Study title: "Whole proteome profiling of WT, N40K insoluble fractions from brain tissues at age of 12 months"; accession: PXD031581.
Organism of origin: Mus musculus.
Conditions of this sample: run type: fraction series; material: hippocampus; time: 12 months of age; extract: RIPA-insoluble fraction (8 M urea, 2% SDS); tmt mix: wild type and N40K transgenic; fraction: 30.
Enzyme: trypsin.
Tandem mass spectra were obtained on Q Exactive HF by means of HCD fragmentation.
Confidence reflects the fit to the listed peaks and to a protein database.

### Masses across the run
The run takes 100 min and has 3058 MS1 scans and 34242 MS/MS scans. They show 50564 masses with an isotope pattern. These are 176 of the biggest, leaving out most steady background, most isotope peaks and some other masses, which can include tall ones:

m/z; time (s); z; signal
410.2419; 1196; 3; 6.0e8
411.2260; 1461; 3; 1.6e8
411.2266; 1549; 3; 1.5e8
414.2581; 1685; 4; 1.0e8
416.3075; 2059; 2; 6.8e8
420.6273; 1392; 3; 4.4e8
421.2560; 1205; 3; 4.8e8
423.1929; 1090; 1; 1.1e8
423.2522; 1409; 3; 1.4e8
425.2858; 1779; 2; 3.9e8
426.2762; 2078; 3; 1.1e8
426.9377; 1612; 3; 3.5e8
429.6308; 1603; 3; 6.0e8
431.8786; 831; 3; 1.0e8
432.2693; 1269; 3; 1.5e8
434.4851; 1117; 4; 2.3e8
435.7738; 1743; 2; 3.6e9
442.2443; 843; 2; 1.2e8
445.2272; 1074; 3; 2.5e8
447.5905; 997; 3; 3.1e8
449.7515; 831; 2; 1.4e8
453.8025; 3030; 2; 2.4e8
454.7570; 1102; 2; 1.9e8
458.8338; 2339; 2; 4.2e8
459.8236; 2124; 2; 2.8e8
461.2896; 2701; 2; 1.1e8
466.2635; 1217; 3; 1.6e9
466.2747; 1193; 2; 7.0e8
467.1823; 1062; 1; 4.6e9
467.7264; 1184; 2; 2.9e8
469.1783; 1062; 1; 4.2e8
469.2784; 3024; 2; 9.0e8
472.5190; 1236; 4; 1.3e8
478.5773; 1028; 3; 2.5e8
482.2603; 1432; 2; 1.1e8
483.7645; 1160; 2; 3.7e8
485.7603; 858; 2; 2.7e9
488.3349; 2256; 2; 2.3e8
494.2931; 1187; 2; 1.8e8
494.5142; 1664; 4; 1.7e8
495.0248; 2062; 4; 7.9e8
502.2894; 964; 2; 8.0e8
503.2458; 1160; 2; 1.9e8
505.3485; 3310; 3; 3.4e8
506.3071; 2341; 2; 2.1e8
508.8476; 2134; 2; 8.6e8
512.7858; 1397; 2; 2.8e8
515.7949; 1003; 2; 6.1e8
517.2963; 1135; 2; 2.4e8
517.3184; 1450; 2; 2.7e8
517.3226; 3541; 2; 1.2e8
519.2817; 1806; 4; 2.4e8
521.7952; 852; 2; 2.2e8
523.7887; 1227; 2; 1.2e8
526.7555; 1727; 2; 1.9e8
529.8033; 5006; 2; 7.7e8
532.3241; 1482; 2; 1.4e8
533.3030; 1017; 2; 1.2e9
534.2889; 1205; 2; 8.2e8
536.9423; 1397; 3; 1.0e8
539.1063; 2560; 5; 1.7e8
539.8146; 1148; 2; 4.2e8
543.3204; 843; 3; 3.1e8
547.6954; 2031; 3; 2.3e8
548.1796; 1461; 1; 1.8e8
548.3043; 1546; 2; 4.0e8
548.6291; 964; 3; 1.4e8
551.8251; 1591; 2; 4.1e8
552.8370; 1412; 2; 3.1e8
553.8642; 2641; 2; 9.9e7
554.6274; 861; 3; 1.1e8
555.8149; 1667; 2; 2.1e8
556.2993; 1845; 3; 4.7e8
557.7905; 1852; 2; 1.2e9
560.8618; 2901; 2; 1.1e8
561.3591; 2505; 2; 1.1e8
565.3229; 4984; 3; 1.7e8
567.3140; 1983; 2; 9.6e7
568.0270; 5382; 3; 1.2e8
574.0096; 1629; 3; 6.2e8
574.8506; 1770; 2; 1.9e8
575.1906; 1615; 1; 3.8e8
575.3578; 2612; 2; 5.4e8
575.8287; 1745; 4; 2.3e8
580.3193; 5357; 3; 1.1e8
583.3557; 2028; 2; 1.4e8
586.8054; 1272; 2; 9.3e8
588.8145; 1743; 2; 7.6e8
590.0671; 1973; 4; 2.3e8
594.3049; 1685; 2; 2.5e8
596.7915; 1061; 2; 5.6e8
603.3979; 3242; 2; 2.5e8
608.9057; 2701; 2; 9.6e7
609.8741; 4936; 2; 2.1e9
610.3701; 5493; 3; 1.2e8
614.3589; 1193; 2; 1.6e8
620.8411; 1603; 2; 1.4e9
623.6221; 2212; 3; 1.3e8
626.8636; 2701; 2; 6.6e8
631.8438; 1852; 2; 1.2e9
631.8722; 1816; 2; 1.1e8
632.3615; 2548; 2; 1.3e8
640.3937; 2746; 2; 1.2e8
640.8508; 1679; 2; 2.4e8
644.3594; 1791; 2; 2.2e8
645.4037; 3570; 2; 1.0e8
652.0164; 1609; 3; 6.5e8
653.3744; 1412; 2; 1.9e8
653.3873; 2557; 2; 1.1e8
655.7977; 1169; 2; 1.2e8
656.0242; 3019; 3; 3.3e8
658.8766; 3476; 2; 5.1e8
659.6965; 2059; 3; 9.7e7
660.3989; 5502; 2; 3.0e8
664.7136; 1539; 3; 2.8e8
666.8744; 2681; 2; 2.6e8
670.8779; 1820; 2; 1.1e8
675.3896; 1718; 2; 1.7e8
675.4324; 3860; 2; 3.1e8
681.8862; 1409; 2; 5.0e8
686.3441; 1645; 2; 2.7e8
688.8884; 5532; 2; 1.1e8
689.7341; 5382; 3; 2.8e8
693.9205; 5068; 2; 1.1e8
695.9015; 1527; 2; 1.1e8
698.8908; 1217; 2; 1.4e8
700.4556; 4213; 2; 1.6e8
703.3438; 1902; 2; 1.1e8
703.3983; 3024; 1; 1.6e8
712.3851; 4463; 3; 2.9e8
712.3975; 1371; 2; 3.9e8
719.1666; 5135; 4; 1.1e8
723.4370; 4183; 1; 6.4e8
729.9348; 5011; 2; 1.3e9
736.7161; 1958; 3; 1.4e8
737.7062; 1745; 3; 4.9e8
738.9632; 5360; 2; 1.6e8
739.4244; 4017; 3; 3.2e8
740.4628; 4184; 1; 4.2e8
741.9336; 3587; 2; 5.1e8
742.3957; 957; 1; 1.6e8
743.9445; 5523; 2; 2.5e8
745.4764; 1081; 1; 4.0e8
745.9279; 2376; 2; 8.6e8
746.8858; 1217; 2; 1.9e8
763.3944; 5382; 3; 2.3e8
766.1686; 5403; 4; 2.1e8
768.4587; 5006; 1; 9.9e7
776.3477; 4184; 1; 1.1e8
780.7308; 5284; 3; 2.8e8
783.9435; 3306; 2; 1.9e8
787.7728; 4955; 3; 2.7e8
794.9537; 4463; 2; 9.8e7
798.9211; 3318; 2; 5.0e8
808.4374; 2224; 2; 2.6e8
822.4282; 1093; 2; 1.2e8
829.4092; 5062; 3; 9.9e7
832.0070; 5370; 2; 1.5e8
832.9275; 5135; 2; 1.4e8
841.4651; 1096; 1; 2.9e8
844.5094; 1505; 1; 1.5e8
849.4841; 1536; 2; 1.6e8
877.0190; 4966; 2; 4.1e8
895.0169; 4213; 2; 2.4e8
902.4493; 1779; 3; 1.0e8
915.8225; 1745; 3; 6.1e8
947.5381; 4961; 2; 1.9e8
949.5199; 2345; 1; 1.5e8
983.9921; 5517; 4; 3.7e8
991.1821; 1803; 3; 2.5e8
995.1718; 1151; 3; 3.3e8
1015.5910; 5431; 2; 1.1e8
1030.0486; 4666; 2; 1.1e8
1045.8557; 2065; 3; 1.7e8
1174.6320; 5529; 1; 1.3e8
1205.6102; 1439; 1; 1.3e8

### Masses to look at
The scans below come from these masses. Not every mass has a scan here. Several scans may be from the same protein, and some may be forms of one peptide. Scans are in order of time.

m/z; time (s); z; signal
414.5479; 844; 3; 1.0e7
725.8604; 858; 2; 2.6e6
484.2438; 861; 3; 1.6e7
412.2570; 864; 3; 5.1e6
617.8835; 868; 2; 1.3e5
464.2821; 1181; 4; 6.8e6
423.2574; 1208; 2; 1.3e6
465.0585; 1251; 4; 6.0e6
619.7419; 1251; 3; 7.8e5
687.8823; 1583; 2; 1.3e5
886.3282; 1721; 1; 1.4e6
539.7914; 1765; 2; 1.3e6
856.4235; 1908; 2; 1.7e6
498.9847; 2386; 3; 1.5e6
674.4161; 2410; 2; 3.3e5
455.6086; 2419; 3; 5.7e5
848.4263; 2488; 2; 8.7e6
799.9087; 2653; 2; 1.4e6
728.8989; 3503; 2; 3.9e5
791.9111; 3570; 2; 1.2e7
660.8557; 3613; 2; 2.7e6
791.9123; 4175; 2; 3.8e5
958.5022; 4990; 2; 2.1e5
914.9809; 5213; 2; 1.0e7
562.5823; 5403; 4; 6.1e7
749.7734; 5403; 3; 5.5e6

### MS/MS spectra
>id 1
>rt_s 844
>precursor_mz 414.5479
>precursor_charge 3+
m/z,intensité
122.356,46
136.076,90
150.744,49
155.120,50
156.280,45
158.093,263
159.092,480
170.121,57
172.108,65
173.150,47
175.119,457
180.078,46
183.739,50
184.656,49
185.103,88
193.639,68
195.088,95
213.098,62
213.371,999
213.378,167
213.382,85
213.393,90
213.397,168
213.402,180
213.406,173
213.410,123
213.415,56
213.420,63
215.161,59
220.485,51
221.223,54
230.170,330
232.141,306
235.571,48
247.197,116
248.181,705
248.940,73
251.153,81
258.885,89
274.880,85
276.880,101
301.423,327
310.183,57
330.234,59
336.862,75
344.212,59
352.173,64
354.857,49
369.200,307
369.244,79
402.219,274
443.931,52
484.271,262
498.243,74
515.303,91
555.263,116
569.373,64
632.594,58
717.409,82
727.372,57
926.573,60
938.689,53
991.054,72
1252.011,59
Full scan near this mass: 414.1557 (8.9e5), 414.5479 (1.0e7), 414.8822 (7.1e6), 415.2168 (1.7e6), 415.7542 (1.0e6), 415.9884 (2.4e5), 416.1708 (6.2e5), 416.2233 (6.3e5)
Ion assignments: 175.12 y1 +R | 232.14 y2 +G | 369.20 y3 +H | 185.10 y3++ | 498.24 y4 +E | 555.26 y5 +G | 193.64 b1++ +[+229.1629]-R | 251.15 b2++ +D | 158.09 y1-NH3 | 352.17 y3-NH3 | 484.27 b2-NH3 | 727.37 b4-NH3 | 159.09 imm(W) | 230.17 intact tag
First choice: [+229.1629]-RDWGEHGR [90%]
Source protein: Scaffold attachment factor B1 (Safb, D3YXK2)

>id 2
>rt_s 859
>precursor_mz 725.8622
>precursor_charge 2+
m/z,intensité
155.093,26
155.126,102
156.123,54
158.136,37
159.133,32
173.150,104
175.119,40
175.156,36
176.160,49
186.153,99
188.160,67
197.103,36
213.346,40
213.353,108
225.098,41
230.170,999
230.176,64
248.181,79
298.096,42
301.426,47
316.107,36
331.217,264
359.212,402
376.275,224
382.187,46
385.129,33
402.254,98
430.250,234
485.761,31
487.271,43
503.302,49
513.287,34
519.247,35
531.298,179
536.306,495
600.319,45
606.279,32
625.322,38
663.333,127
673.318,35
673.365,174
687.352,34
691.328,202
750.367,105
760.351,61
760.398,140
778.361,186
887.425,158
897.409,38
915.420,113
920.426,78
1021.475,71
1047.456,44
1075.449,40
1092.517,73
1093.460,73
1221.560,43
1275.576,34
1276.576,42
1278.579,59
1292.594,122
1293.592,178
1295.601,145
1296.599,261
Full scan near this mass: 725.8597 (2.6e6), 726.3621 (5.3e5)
Ion assignments: 376.28 y1 +K[+229.1629] | 536.31 y2 +C[+57.0215] | 673.37 y3 +H | 760.40 y4 +S | 920.43 y5 +C[+57.0215] | 1021.48 y6 +T | 1092.52 y7 +A | 359.21 b1 +[+229.1629]-E | 430.25 b2 +A | 531.30 b3 +T | 691.33 b4 +C[+57.0215] | 778.36 b5 +S | 915.42 b6 +H | 1075.45 b7 +C[+57.0215] | 513.29 b3-H2O | 673.32 b4-H2O | 760.35 b5-H2O | 897.41 b6-H2O | 331.22 a1 | 402.25 a2 | 503.30 a3 | 663.33 a4 | 750.37 a5 | 887.43 a6 | 1047.46 a7 | 197.10 SH-CO internal | 225.10 SH internal | 298.10 HC[+57.0215] internal | 385.13 C[+57.0215]SH internal | 230.17 intact tag
First choice: [+229.1629]-EATC[+57.0215]SHC[+57.0215]K[+229.1629] [99%]
Source protein: TNF receptor-associated factor 3 (Traf3, Q60803)

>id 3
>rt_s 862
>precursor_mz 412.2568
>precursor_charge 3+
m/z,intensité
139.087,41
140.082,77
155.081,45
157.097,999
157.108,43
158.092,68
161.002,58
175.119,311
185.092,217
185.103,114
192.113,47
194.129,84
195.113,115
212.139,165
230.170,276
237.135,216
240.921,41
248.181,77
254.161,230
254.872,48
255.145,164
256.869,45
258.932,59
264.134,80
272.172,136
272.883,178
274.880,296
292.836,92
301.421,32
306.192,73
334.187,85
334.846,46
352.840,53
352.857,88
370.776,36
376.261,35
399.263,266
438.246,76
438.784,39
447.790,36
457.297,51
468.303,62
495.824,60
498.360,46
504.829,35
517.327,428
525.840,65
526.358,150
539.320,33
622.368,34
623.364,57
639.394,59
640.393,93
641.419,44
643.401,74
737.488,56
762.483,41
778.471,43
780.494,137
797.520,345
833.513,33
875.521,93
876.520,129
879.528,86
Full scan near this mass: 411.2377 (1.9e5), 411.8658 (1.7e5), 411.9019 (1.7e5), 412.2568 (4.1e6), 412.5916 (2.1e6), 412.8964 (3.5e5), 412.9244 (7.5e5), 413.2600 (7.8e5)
Ion assignments: 175.12 y1 +R | 272.17 y2 +P | 797.52 y5 +PAK[+229.1629] | 399.26 y5++ | 525.84 y7++ +PR | 185.09 b2 +SP | 438.25 b4 +PR | 157.11 y1-H2O | 158.09 y1-NH3 | 254.16 y2-H2O | 255.15 y2-NH3 | 780.49 y5-NH3 | 517.33 y7-NH3++ | 264.13 b3-H2O | 157.10 a2 | 195.11 PP internal | 526.36 PAK[+229.1629] internal | 230.17 intact tag
First choice: SPPRPAK[+229.1629]PR [90%]
Source protein: Myelin-associated oligodendrocyte basic protein (Mobp, Q9D2P8)

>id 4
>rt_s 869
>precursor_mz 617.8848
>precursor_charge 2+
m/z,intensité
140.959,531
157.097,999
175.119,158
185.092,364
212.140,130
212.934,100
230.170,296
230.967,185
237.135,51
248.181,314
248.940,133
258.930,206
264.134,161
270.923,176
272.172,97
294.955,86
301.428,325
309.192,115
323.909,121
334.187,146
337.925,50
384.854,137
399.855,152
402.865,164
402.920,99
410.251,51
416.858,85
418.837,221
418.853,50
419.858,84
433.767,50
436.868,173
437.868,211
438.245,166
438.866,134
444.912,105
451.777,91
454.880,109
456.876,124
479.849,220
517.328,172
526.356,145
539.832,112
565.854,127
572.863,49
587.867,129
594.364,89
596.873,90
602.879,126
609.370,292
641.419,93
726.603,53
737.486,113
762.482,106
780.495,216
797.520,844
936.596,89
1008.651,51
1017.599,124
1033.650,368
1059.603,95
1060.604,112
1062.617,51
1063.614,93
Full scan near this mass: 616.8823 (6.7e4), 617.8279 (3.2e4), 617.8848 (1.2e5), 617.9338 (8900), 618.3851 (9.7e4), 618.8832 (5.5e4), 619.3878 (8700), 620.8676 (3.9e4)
Same neutral mass as scan 3, in a different charge state and at about the same time. The peaks in common include scan 3's b2, b4, y1, y2 and y5.
Ion assignments: 175.12 y1 +R | 272.17 y2 +P | 797.52 y5 +PAK[+229.1629] | 185.09 b2 +SP | 438.25 b4 +PR | 780.50 y5-NH3 | 936.60 y6-NH3 | 1033.65 y7-NH3 | 517.33 y7-NH3++ | 565.85 y8-NH3++ | 264.13 b3-H2O | 157.10 a2 | 410.25 a4 | 609.37 precursor-NH3++ | 526.36 PAK[+229.1629] internal | 230.17 intact tag
First choice: SPPRPAK[+229.1629]PR [95%]
Source protein: Myelin-associated oligodendrocyte basic protein (Mobp, Q9D2P8)

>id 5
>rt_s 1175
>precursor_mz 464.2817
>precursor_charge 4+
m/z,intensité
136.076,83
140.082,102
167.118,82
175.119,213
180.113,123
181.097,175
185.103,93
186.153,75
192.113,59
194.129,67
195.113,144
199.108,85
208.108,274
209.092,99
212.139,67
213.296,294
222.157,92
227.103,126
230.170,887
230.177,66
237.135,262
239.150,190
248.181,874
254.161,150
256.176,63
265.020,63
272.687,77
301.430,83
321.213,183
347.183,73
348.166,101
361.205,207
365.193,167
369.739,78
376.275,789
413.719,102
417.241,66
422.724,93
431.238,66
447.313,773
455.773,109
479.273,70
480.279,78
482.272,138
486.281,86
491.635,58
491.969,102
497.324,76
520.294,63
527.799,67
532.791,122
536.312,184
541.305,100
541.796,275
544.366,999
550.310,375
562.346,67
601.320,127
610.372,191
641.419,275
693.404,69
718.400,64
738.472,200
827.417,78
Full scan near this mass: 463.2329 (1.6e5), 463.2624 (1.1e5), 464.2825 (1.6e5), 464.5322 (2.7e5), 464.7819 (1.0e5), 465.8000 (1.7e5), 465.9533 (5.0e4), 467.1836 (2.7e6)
Ion assignments: 376.28 y1 +K[+229.1629] | 447.31 y2 +A | 544.37 y3 +P | 272.69 y3++ | 641.42 y4 +P | 321.21 y4++ | 738.47 y5 +P | 369.74 y5++ | 497.32 y7++ +VR | 610.37 y9++ +PE | 491.64 y11+++ +PR | 479.27 b4 | 431.24 b7++ +RPE | 208.11 b2-H2O | 209.09 b2-NH3 | 365.19 b3-NH3 | 422.72 b7-NH3++ | 550.31 b9-NH3++ | 167.12 PP-CO internal | 195.11 PP internal | 199.11 PE-CO internal | 227.10 PE internal | 254.16 PR internal | 256.18 VR internal | 482.27 RPEV internal | 230.17 intact tag | 491.97 y11+++ isotope
First choice: QPRPRPEVRPPPAK[+229.1629] [99%]
Source protein: Myelin-associated oligodendrocyte basic protein (Mobp, Q9D2P8)

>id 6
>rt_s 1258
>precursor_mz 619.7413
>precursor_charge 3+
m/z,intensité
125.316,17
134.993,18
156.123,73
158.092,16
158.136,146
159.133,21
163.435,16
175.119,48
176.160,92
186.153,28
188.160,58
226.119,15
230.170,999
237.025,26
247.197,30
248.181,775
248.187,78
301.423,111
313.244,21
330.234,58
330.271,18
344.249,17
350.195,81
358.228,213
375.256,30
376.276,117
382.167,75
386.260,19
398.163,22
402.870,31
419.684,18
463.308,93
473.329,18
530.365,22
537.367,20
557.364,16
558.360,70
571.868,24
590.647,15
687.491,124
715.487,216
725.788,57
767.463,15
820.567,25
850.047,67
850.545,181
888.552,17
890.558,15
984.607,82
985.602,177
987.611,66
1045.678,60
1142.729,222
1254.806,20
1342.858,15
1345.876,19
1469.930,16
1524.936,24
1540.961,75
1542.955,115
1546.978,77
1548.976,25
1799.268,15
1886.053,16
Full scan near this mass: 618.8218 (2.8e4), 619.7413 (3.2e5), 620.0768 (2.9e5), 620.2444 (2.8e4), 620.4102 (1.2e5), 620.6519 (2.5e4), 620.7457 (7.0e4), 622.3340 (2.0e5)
Ion assignments: 376.28 y1 +K[+229.1629] | 463.31 y2 +S | 820.57 y3 +K[+229.1629] | 1045.68 y5 +PQ | 1142.73 y6 +P | 571.87 y6++ | 358.23 b1 +[+229.1629]-Q | 715.49 b2 +K[+229.1629] | 330.23 a1 | 687.49 a2 | 767.46 PPQK[+229.1629]S internal | 230.17 intact tag
First choice: [+229.1629]-QK[+229.1629]PPQK[+229.1629]SK[+229.1629] [99%]
Source protein: Myelin-associated oligodendrocyte basic protein (Mobp, Q9D2P8)

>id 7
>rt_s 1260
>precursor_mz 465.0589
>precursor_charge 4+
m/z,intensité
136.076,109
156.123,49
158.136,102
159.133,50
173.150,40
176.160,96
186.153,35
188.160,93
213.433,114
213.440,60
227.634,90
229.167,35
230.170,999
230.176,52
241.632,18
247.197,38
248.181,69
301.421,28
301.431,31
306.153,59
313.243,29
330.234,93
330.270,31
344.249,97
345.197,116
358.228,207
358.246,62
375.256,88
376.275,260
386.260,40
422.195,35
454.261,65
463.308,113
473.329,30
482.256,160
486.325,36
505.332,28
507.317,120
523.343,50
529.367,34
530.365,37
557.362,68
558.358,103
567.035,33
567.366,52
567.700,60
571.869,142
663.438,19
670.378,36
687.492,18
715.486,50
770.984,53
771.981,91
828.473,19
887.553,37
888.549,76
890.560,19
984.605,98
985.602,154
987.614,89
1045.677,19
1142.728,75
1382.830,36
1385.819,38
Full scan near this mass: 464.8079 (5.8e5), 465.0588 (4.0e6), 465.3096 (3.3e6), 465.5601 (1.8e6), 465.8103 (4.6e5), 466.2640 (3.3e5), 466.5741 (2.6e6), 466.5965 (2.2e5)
Same neutral mass as scan 6, at another charge and at about the same time. The peaks in common include that scan's b1, b2, y1, y2, y5, y6 and y6++.
Ion assignments: 376.28 y1 +K[+229.1629] | 463.31 y2 +S | 1045.68 y5 +PQK[+229.1629] | 523.34 y5++ | 1142.73 y6 +P | 571.87 y6++ | 358.23 b1 +[+229.1629]-Q | 715.49 b2 +K[+229.1629] | 358.25 b2++ | 330.23 a1 | 687.49 a2 | 230.17 intact tag
First choice: [+229.1629]-QK[+229.1629]PPQK[+229.1629]SK[+229.1629] [99%]
Source protein: Myelin-associated oligodendrocyte basic protein (Mobp, Q9D2P8)

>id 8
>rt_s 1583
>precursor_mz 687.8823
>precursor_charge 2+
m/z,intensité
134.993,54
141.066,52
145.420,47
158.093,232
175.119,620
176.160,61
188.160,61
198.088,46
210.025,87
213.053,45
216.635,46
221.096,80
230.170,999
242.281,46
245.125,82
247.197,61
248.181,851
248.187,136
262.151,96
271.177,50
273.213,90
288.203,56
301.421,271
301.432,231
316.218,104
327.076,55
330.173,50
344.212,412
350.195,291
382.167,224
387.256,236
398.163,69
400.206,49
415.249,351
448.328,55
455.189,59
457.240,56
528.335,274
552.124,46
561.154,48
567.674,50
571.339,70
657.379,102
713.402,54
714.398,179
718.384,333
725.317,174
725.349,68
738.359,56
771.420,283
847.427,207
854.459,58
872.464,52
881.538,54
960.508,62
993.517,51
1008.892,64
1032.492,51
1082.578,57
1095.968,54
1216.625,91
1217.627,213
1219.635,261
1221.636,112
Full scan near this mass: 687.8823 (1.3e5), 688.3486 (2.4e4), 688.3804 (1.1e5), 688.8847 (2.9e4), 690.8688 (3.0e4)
Ion assignments: 175.12 y1 +R | 262.15 y2 +S | 718.38 y7 | 847.43 y8 +E | 960.51 y9 +I | 344.21 b1 +[+229.1629]-N | 415.25 b2 +A | 528.34 b3 +I | 657.38 b4 +E | 714.40 b5 +G | 771.42 b6 +G | 872.46 b7 +T | 158.09 y1-NH3 | 245.13 y2-NH3 | 854.46 b7-H2O | 316.22 a1 | 387.26 a2 | 230.17 intact tag
First choice: [+229.1629]-NAIEGGTQLSR [99%]
Source protein: H/ACA ribonucleoprotein complex subunit DKC1 (Dkc1, Q9ESX5)

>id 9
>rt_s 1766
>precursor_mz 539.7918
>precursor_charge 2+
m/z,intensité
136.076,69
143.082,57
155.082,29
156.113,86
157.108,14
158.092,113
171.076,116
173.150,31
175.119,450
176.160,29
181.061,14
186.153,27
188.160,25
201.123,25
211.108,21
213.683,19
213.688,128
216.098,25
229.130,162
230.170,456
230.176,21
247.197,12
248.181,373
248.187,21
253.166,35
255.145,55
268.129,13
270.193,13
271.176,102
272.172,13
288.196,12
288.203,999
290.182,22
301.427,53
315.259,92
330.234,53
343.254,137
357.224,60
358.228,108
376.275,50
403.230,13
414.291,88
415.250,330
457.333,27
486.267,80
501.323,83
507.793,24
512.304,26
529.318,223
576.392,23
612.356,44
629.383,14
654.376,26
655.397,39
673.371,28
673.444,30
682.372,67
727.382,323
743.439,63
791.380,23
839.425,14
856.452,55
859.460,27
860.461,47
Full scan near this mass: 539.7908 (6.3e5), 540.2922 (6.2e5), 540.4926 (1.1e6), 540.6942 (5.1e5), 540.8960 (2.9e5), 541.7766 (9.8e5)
Ion assignments: 175.12 y1 +R | 288.20 y2 +L | 403.23 y3 +D | 343.25 b1 +[+229.1629]-L | 414.29 b2 +A | 529.32 b3 +D | 791.38 b5 +M[+15.9949]D | 157.11 y1-H2O | 158.09 y1-NH3 | 270.19 y2-H2O | 271.18 y2-NH3 | 486.27 y4-CH4SO | 612.36 b4-CH4SO | 727.38 b5-CH4SO | 315.26 a1 | 501.32 a3 | 507.79 precursor-CH4SO++ | 230.17 intact tag
First choice: [+229.1629]-LADM[+15.9949]DLR [99%]
Source protein: TNF receptor-associated factor 3 (Traf3, Q60803)

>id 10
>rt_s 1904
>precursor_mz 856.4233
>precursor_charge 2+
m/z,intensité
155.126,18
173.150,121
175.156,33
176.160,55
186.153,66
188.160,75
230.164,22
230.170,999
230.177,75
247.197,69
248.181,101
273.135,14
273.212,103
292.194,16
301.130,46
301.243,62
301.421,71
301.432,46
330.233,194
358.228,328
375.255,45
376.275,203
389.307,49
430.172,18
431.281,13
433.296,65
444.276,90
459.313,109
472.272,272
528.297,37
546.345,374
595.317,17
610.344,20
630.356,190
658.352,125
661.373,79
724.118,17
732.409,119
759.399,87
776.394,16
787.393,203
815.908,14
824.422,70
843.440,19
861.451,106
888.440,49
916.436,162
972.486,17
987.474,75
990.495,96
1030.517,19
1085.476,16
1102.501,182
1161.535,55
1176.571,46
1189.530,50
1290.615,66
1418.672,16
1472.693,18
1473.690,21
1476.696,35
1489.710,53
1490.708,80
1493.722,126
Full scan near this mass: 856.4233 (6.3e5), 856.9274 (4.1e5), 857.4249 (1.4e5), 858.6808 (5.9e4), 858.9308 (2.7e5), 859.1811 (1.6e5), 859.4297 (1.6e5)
Ion assignments: 376.28 y1 +K[+229.1629] | 610.34 y3 +SM[+15.9949] | 358.23 b1 +[+229.1629]-Q | 472.27 b2 +N | 658.35 b3 +W | 787.39 b4 +E | 916.44 b5 +E | 987.47 b6 +A | 1102.50 b7 +D | 1189.53 b8 +S | 459.31 y2-CH4SO | 546.35 y3-CH4SO | 661.37 y4-CH4SO | 732.41 y5-CH4SO | 861.45 y6-CH4SO | 990.50 y7-CH4SO | 1176.57 y8-CH4SO | 1290.62 y9-CH4SO | 1085.48 b7-NH3 | 330.23 a1 | 444.28 a2 | 630.36 a3 | 759.40 a4 | 888.44 a5 | 1161.54 a8 | 824.42 precursor-CH4SO++ | 430.17 NWE internal | 230.17 intact tag
First choice: [+229.1629]-QNWEEADSM[+15.9949]K[+229.1629] [99%]
Source protein: TNF receptor-associated factor 3 (Traf3, Q60803)

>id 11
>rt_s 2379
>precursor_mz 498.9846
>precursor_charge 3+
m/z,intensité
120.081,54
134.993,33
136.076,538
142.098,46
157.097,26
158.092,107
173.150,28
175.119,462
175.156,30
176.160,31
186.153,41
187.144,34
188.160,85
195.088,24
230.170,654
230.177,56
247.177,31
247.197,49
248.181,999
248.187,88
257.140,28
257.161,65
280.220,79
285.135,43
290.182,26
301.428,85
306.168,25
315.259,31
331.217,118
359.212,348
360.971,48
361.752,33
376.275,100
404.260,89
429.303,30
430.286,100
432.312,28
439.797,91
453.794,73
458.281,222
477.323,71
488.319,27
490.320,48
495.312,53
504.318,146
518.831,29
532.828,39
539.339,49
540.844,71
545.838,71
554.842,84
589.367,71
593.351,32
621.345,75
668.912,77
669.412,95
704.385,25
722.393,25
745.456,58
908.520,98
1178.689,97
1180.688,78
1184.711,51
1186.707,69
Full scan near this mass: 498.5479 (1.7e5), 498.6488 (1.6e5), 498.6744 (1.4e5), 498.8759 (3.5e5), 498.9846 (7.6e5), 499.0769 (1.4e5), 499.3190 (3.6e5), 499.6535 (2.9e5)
Ion assignments: 175.12 y1 +R | 488.32 y4 +TIV | 589.37 y5 +T | 745.46 y7 +GV | 908.52 y8 +Y | 404.26 b3++ +[+229.1629]-K[+229.1629]YG | 453.79 b4++ +V | 504.32 b5++ +T | 554.84 b6++ +T | 158.09 y1-NH3 | 257.16 y2-NH3 | 495.31 b5-H2O++ | 545.84 b6-H2O++ | 136.08 imm(Y) | 230.17 intact tag
First choice: [+229.1629]-K[+229.1629]YGVTTIVR [50%]; [+229.1629]-K[+229.1629]YGVTTLVR [50%]
Source protein: Protein tyrosine phosphatase type IVA 1 (Ptp4a1, Q63739) (or a close relative)

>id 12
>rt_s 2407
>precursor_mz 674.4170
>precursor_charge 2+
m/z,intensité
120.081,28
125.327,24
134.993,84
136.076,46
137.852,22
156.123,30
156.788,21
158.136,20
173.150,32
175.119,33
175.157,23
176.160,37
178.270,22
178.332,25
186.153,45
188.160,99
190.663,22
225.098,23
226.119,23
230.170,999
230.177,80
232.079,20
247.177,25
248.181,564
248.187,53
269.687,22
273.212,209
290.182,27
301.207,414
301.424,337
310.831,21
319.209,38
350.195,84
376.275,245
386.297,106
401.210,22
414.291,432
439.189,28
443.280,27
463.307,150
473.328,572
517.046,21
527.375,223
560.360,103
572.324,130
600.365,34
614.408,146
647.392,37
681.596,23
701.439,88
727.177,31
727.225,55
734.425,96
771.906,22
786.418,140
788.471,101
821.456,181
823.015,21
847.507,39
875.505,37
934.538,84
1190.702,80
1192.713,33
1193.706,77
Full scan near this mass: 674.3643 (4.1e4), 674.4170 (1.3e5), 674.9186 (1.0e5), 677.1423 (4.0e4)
Ion assignments: 376.28 y1 +K[+229.1629] | 473.33 y2 +P | 560.36 y3 +S | 647.39 y4 +S | 734.43 y5 +S | 821.46 y6 +S | 934.54 y7 +L | 301.21 b1 +[+229.1629]-A | 414.29 b2 +L | 527.38 b3 +L | 614.41 b4 +S | 701.44 b5 +S | 788.47 b6 +S | 875.51 b7 +S | 273.21 a1 | 386.30 a2 | 847.51 a7 | 230.17 intact tag
First choice: [+229.1629]-ALLSSSSPK[+229.1629] [99%]
Source protein: TNF receptor-associated factor 3 (Traf3, Q60803)

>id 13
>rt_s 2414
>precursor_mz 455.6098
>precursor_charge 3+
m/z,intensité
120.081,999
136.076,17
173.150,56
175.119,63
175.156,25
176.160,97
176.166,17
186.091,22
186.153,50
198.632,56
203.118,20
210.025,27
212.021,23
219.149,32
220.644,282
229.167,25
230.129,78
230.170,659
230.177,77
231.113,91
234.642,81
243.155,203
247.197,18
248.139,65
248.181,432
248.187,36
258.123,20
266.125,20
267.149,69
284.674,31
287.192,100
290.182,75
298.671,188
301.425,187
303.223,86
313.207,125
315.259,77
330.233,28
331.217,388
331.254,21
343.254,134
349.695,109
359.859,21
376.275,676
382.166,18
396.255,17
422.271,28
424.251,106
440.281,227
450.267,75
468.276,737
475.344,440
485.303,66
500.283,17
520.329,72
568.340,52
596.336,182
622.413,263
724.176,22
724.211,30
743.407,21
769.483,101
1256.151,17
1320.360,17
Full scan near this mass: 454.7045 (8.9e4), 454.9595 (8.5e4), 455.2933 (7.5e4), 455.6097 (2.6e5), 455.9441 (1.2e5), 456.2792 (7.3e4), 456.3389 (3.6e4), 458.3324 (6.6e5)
Ion assignments: 376.28 y1 +K[+229.1629] | 475.34 y2 +V | 622.41 y3 +F | 769.48 y4 +F | 331.22 b1 +[+229.1629]-T | 468.28 b2 +H | 234.64 b2++ | 596.34 b3 +Q | 298.67 b3++ | 743.41 b4 +F | 450.27 b2-H2O | 303.22 a1 | 440.28 a2 | 568.34 a3 | 266.13 HQ internal | 120.08 imm(F) | 230.17 intact tag
First choice: [+229.1629]-THQFFVK[+229.1629] [99%]
Source protein: Serine/threonine-protein kinase MRCK alpha (Cdc42bpa, Q3UU96)

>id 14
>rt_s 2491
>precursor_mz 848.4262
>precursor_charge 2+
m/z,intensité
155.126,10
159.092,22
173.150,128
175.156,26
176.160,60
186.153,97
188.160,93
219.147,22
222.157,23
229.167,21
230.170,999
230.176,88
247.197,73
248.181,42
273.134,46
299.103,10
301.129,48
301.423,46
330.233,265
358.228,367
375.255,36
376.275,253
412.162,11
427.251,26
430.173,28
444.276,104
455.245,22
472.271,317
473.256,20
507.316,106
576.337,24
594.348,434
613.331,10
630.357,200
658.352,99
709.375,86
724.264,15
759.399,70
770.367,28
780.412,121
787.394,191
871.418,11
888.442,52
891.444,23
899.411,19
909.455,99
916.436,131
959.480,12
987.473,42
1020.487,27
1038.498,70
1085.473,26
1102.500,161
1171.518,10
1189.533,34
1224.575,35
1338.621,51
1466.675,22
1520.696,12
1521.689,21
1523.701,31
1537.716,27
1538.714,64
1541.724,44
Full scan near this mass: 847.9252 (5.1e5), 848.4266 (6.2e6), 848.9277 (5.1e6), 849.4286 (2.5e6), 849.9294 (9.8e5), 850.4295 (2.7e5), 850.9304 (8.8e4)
Relative to scan 10, the neutral mass is about 15.99 Da lighter. The peaks in common include scan 10's b2, b3, b4, b5, b6, b7, b8 and y1. Moved by the same mass: scan 10's y3 to 594.35.
Ion assignments: 376.28 y1 +K[+229.1629] | 507.32 y2 +M | 594.35 y3 +S | 709.38 y4 +D | 780.41 y5 +A | 909.46 y6 +E | 1038.50 y7 +E | 1224.58 y8 +W | 1338.62 y9 +N | 358.23 b1 +[+229.1629]-Q | 472.27 b2 +N | 658.35 b3 +W | 787.39 b4 +E | 916.44 b5 +E | 987.47 b6 +A | 1102.50 b7 +D | 1189.53 b8 +S | 576.34 y3-H2O | 891.44 y6-H2O | 1020.49 y7-H2O | 455.25 b2-NH3 | 770.37 b4-NH3 | 899.41 b5-NH3 | 1085.47 b7-NH3 | 1171.52 b8-H2O | 330.23 a1 | 444.28 a2 | 630.36 a3 | 759.40 a4 | 888.44 a5 | 959.48 a6 | 273.13 NW-CO internal | 301.13 NW internal | 412.16 NWE-H2O internal | 430.17 NWE internal | 159.09 imm(W) | 230.17 intact tag
First choice: [+229.1629]-QNWEEADSMK[+229.1629] [99%]
Source protein: TNF receptor-associated factor 3 (Traf3, Q60803)

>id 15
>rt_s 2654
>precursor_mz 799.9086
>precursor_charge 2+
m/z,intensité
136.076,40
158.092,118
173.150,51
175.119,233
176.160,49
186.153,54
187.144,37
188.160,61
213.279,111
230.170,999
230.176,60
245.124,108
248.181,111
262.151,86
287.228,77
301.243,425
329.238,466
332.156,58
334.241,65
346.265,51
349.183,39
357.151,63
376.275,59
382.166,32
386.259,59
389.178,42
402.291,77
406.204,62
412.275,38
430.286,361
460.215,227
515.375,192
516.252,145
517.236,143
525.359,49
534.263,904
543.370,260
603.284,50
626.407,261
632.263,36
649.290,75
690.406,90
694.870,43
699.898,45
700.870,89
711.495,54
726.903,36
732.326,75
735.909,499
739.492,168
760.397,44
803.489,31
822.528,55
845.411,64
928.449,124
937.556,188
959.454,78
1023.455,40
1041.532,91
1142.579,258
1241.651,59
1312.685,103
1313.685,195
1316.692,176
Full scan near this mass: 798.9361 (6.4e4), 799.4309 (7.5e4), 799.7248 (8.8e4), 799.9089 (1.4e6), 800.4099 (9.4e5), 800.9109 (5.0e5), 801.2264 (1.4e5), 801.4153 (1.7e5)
Ion assignments: 175.12 y1 +R | 262.15 y2 +S | 349.18 y3 +S | 406.20 y4 +G | 534.26 y5 +Q | 649.29 y6 +D | 329.24 b1 +[+229.1629]-V | 430.29 b2 +T | 543.37 b3 +L | 690.41 b4 +M[+15.9949] | 803.49 b5 +L | 158.09 y1-NH3 | 245.12 y2-NH3 | 332.16 y3-NH3 | 389.18 y4-NH3 | 516.25 y5-H2O | 517.24 y5-NH3 | 632.26 y6-NH3 | 732.33 y7-CH4SO | 845.41 y8-CH4SO | 412.28 b2-H2O | 525.36 b3-H2O | 626.41 b4-CH4SO | 739.49 b5-CH4SO | 301.24 a1 | 402.29 a2 | 515.38 a3 | 230.17 intact tag
First choice: [+229.1629]-VTLM[+15.9949]LM[+15.9949]DQGSSR [99%]
Source protein: TNF receptor-associated factor 3 (Traf3, Q60803)

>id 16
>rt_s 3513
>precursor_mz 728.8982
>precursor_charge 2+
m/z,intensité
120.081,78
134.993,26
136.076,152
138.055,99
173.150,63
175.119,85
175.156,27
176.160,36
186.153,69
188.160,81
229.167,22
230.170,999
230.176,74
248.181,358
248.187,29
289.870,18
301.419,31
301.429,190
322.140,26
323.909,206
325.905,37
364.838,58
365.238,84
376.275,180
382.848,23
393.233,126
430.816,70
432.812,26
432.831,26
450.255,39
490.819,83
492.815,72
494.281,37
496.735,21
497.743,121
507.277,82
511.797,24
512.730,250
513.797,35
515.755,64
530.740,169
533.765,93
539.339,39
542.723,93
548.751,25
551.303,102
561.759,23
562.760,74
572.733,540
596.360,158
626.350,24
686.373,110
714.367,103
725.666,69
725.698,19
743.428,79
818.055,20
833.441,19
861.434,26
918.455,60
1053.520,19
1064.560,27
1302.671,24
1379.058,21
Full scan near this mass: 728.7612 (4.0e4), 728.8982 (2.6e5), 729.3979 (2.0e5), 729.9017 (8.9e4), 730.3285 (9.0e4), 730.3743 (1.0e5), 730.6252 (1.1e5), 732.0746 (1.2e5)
Ion assignments: 376.28 y1 +K[+229.1629] | 539.34 y2 +Y | 596.36 y3 +G | 743.43 y4 +F | 1064.56 y7 +TGY | 393.23 b1 +[+229.1629]-Y | 494.28 b2 +T | 551.30 b3 +G | 714.37 b4 +Y | 861.43 b5 +F | 918.46 b6 +G | 365.24 a1 | 686.37 a4 | 833.44 a5 | 322.14 TGY internal | 120.08 imm(F) | 136.08 imm(Y) | 230.17 intact tag
First choice: [+229.1629]-YTGYFGYK[+229.1629] [99%]
Source protein: TNF receptor-associated factor 3 (Traf3, Q60803)

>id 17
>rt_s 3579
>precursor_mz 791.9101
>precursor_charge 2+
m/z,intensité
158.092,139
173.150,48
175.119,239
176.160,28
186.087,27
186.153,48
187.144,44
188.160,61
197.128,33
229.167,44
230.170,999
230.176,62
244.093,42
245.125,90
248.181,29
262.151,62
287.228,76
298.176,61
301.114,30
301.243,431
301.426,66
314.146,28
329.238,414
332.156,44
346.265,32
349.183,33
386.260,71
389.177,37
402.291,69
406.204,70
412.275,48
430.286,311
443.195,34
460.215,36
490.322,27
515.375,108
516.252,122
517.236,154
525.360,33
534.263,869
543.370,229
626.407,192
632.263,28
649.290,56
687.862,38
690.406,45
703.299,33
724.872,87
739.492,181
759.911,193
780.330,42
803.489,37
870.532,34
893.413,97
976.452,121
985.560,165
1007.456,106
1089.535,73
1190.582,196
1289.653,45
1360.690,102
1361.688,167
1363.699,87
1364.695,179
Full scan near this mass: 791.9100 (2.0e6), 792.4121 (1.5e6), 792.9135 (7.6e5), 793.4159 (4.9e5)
Against scan 15, this peptide measures about 16.00 Da lighter. The peaks in common include scan 15's b4, b5, y1, y2, y3, y4, y5 and y6.
Ion assignments: 175.12 y1 +R | 262.15 y2 +S | 349.18 y3 +S | 406.20 y4 +G | 534.26 y5 +Q | 649.29 y6 +D | 780.33 y7 +M | 893.41 y8 +L | 329.24 b1 +[+229.1629]-V | 430.29 b2 +T | 543.37 b3 +L | 690.41 b4 +M[+15.9949] | 803.49 b5 +L | 158.09 y1-NH3 | 245.13 y2-NH3 | 332.16 y3-NH3 | 389.18 y4-NH3 | 516.25 y5-H2O | 517.24 y5-NH3 | 632.26 y6-NH3 | 976.45 y9-CH4SO | 1089.54 y10-CH4SO | 1190.58 y11-CH4SO | 412.28 b2-H2O | 525.36 b3-H2O | 626.41 b4-CH4SO | 739.49 b5-CH4SO | 870.53 b6-CH4SO | 985.56 b7-CH4SO | 301.24 a1 | 402.29 a2 | 515.38 a3 | 759.91 precursor-CH4SO++ | 186.09 QG internal | 244.09 DQ internal | 301.11 DQG internal | 230.17 intact tag
First choice: [+229.1629]-VTLM[+15.9949]LMDQGSSR [99%]
Source protein: TNF receptor-associated factor 3 (Traf3, Q60803)

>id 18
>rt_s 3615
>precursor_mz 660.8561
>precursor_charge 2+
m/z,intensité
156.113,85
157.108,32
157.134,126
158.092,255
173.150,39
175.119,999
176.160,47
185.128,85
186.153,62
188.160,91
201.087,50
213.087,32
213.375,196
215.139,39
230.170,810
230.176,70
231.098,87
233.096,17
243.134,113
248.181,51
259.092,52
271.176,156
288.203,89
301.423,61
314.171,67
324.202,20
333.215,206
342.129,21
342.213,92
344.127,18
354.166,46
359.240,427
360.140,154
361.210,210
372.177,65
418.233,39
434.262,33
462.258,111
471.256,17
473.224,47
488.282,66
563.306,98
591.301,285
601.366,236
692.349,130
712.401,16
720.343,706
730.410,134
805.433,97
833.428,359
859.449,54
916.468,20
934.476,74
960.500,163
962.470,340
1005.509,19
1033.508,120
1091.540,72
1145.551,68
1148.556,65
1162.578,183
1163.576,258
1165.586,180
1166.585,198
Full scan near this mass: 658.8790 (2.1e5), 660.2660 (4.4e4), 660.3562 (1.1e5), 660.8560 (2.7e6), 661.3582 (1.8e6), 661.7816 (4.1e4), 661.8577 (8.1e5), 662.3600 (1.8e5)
Ion assignments: 175.12 y1 +R | 288.20 y2 +L | 359.24 y3 +A | 488.28 y4 +E | 601.37 y5 +L | 730.41 y6 +E | 859.45 y7 +E | 960.50 y8 +T | 361.21 b1 +[+229.1629]-M | 462.26 b2 +T | 591.30 b3 +E | 720.34 b4 +E | 833.43 b5 +L | 962.47 b6 +E | 1033.51 b7 +A | 157.11 y1-H2O | 158.09 y1-NH3 | 271.18 y2-NH3 | 342.21 y3-NH3 | 471.26 y4-NH3 | 712.40 y6-H2O | 333.22 a1 | 434.26 a2 | 563.31 a3 | 692.35 a4 | 805.43 a5 | 934.48 a6 | 1005.51 a7 | 157.13 AL-CO internal | 185.13 AL internal | 201.09 EA internal | 213.09 TE-H2O internal | 215.14 EL-CO internal | 231.10 TE internal | 243.13 EL internal | 259.09 EE internal | 314.17 LEA internal | 342.13 TEE-H2O internal | 354.17 EEL-H2O internal | 360.14 TEE internal | 372.18 EEL internal | 473.22 TEEL internal | 230.17 intact tag
First choice: [+229.1629]-MTEELEALR [99%]
Source protein: Serine/threonine-protein kinase MRCK alpha (Cdc42bpa, Q3UU96)

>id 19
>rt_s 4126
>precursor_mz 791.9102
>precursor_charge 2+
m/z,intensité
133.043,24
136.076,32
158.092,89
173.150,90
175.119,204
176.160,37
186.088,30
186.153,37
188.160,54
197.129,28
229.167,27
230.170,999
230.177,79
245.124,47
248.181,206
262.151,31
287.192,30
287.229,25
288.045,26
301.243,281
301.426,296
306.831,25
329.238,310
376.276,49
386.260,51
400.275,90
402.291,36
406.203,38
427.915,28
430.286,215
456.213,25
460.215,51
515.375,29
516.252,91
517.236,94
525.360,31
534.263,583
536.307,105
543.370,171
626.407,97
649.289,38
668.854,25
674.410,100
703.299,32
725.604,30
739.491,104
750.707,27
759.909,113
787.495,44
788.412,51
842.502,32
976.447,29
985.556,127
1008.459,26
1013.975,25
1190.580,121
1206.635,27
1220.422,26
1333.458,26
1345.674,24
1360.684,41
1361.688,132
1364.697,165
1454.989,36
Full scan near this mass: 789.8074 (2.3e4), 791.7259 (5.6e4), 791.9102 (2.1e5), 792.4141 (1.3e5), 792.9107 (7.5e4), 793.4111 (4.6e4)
Same precursor as scan 17, but 9 min later. A modification may sit on another residue here, which would move the fragments between the two sites. The peaks in common include scan 17's b1, b2, b3, y1, y2, y4, y5 and y6.
Ion assignments: 175.12 y1 +R | 262.15 y2 +S | 406.20 y4 +GS | 534.26 y5 +Q | 649.29 y6 +D | 329.24 b1 +[+229.1629]-V | 430.29 b2 +T | 543.37 b3 +L | 674.41 b4 +M | 787.50 b5 +L | 158.09 y1-NH3 | 245.12 y2-NH3 | 516.25 y5-H2O | 517.24 y5-NH3 | 976.45 y9-CH4SO | 1190.58 y11-CH4SO | 525.36 b3-H2O | 985.56 b7-CH4SO | 301.24 a1 | 402.29 a2 | 515.38 a3 | 759.91 precursor-CH4SO++ | 230.17 intact tag
First choice: [+229.1629]-VTLMLM[+15.9949]DQGSSR [99%]
Source protein: TNF receptor-associated factor 3 (Traf3, Q60803)

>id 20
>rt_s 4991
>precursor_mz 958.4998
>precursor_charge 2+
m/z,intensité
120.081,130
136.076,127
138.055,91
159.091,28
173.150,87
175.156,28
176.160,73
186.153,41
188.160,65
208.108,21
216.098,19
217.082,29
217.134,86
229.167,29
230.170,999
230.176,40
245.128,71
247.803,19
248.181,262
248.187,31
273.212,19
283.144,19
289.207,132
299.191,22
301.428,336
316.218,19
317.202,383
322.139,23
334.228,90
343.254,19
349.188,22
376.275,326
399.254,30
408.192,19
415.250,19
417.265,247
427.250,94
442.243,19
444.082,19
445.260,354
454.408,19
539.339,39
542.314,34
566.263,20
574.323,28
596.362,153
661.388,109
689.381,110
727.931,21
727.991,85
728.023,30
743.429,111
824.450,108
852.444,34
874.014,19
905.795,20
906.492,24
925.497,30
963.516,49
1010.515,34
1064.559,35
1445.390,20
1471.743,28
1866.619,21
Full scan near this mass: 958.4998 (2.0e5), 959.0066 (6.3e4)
Against scan 16, this peptide measures about 459.20 Da heavier. Recurring here: that scan's y1, y2, y3, y4 and y7. Shifted by that mass: scan 16's b1 to 852.44 (b5 here), b3 to 1010.52 (b7 here).
Ion assignments: 376.28 y1 +K[+229.1629] | 539.34 y2 +Y | 596.36 y3 +G | 743.43 y4 +F | 906.49 y5 +Y | 963.52 y6 +G | 1064.56 y7 +T | 1471.74 y10 +PFY | 317.20 b1 +[+229.1629]-S | 445.26 b2 +Q | 542.31 b3 +P | 689.38 b4 +F | 852.44 b5 +Y | 1010.52 b7 +TG | 427.25 b2-H2O | 289.21 a1 | 417.27 a2 | 661.39 a4 | 824.45 a5 | 217.13 PF-CO internal | 245.13 PF internal | 322.14 YTG internal | 408.19 PFY internal | 566.26 PFYTG internal | 120.08 imm(F) | 136.08 imm(Y) | 230.17 intact tag
First choice: [+229.1629]-SQPFYTGYFGYK[+229.1629] [99%]
Source protein: TNF receptor-associated factor 3 (Traf3, Q60803)

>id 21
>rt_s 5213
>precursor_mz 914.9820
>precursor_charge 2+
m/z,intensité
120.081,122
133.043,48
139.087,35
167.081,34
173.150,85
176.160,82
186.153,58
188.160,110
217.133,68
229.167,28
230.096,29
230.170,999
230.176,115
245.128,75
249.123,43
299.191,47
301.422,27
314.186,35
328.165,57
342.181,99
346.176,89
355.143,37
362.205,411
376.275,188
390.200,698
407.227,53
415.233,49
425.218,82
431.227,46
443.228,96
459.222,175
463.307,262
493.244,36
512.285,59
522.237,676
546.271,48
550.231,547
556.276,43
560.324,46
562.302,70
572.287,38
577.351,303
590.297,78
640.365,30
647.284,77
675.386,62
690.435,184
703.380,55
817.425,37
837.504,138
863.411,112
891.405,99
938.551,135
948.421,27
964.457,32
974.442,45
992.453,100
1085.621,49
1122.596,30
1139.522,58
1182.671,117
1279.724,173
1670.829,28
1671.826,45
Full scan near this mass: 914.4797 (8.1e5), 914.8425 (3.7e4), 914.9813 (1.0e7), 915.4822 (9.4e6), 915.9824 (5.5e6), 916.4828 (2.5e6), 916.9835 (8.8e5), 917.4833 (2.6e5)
Ion assignments: 376.28 y1 +K[+229.1629] | 463.31 y2 +S | 577.35 y3 +N | 690.44 y4 +L | 837.50 y5 +F | 938.55 y6 +T | 1085.62 y7 +F | 1182.67 y8 +P | 1279.72 y9 +P | 640.37 y9++ | 390.20 b1 +[+229.1629]-C[+57.0215] | 550.23 b2 +C[+57.0215] | 647.28 b3 +P | 891.41 b5 +PF | 992.45 b6 +T | 1139.52 b7 +F | 560.32 y3-NH3 | 974.44 b6-H2O | 362.21 a1 | 522.24 a2 | 863.41 a5 | 964.46 a6 | 217.13 PF-CO internal | 245.13 PF internal | 249.12 FT internal | 328.17 PFT-H2O internal | 342.18 PPF internal | 346.18 PFT internal | 355.14 C[+57.0215]PP internal | 443.23 PPFT internal | 493.24 PFTF internal | 590.30 PPFTF internal | 703.38 PPFTFL internal | 120.08 imm(F) | 133.04 imm(C(cam)) | 230.17 intact tag
First choice: [+229.1629]-C[+57.0215]C[+57.0215]PPFTFLNSK[+229.1629] [99%]
Source protein: Myelin-associated oligodendrocyte basic protein (Mobp, Q9D2P8)

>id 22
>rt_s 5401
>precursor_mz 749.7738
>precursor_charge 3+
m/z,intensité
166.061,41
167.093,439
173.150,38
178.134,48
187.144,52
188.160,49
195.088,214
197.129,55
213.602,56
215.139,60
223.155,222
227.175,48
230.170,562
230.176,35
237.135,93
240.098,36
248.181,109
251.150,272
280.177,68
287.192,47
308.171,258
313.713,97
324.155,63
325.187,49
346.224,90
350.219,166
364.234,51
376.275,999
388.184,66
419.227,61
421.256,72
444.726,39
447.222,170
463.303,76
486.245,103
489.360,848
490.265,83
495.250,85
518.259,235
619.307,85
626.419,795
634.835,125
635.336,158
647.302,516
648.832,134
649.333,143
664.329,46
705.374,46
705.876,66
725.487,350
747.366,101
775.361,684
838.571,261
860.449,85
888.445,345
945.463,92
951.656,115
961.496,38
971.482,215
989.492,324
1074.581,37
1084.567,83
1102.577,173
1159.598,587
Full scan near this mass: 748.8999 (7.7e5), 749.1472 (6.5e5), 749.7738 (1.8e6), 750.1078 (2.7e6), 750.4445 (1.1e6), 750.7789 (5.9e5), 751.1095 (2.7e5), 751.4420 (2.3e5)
Ion assignments: 376.28 y1 +K[+229.1629] | 489.36 y2 +L | 626.42 y3 +H | 313.71 y3++ | 725.49 y4 +V | 838.57 y5 +L | 951.66 y6 +L | 287.19 b1 +[+229.1629]-G | 447.22 b2 +C[+57.0215] | 518.26 b3 +A | 647.30 b4 +E | 775.36 b5 +Q | 888.45 b6 +L | 989.49 b7 +T | 1102.58 b8 +L | 1159.60 b9 +G | 648.83 b10++ +H | 705.37 b11++ +L | 971.48 b7-H2O | 1084.57 b8-H2O | 419.23 a2 | 490.27 a3 | 619.31 a4 | 747.37 a5 | 860.45 a6 | 961.50 a7 | 1074.58 a8 | 167.09 GH-CO internal | 187.14 LT-CO internal | 195.09 GH internal | 197.13 LT-H2O internal | 215.14 LT internal | 223.16 HL-CO internal | 227.18 LL internal | 237.14 VH internal | 251.15 HL internal | 308.17 LGH internal | 350.22 LVH internal | 364.23 HLL internal | 421.26 LGHL internal | 463.30 HLLV internal | 230.17 intact tag | 649.33 b10++ isotope | 705.88 b11++ isotope
First choice: [+229.1629]-GC[+57.0215]AEQLTLGHLLVHLK[+229.1629] [99%]
Source protein: TNF receptor-associated factor 3 (Traf3, Q60803)

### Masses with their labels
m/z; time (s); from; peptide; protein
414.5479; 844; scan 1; [+229.1629]-RDWGEHGR; Safb
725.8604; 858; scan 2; [+229.1629]-EATC[+57.0215]SHC[+57.0215]K[+229.1629]; Traf3
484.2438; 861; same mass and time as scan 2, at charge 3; [+229.1629]-EATC[+57.0215]SHC[+57.0215]K[+229.1629]; Traf3
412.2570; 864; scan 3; SPPRPAK[+229.1629]PR; Mobp
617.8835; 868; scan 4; SPPRPAK[+229.1629]PR; Mobp
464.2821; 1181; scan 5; QPRPRPEVRPPPAK[+229.1629]; Mobp
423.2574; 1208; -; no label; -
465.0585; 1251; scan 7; [+229.1629]-QK[+229.1629]PPQK[+229.1629]SK[+229.1629]; Mobp
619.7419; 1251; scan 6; [+229.1629]-QK[+229.1629]PPQK[+229.1629]SK[+229.1629]; Mobp
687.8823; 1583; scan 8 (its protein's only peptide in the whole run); [+229.1629]-NAIEGGTQLSR; Dkc1 (rests on one peptide)
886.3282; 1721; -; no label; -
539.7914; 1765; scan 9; [+229.1629]-LADM[+15.9949]DLR; Traf3
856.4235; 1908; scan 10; [+229.1629]-QNWEEADSM[+15.9949]K[+229.1629]; Traf3
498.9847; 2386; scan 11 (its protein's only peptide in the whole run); [+229.1629]-K[+229.1629]YGVTTIVR (I or L uncertain); Ptp4a1 (or a close relative) (rests on one peptide)
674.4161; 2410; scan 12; [+229.1629]-ALLSSSSPK[+229.1629]; Traf3
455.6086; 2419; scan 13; [+229.1629]-THQFFVK[+229.1629]; Cdc42bpa
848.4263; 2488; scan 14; [+229.1629]-QNWEEADSMK[+229.1629]; Traf3
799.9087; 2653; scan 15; [+229.1629]-VTLM[+15.9949]LM[+15.9949]DQGSSR; Traf3
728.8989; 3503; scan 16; [+229.1629]-YTGYFGYK[+229.1629]; Traf3
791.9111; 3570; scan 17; [+229.1629]-VTLM[+15.9949]LMDQGSSR; Traf3
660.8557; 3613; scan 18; [+229.1629]-MTEELEALR; Cdc42bpa
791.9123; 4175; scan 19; [+229.1629]-VTLMLM[+15.9949]DQGSSR; Traf3
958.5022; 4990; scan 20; [+229.1629]-SQPFYTGYFGYK[+229.1629]; Traf3
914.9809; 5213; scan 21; [+229.1629]-C[+57.0215]C[+57.0215]PPFTFLNSK[+229.1629]; Mobp
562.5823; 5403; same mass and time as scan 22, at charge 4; [+229.1629]-GC[+57.0215]AEQLTLGHLLVHLK[+229.1629]; Traf3
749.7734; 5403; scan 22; [+229.1629]-GC[+57.0215]AEQLTLGHLLVHLK[+229.1629]; Traf3

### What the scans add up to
- Scans 2, 9, 10, 12, 14, 15, 16, 17, 19, 20 and 22: 8 peptides of TNF receptor-associated factor 3 (Traf3, Q60803). These scans cover residues 78-86, 122-137, 173-180, 341-350, 398-404, 441-452 and 493-504 of its 567 residues.
- Scans 3, 4, 5, 6, 7 and 21: 4 peptides of Myelin-associated oligodendrocyte basic protein (Mobp, Q9D2P8). These scans cover residues 26-36, 107-115 and 123-144 of its 170 residues.
- Scans 13 and 18: 2 peptides of Serine/threonine-protein kinase MRCK alpha (Cdc42bpa, Q3UU96). These scans cover residues 845-853 and 999-1005 of its 1719 residues.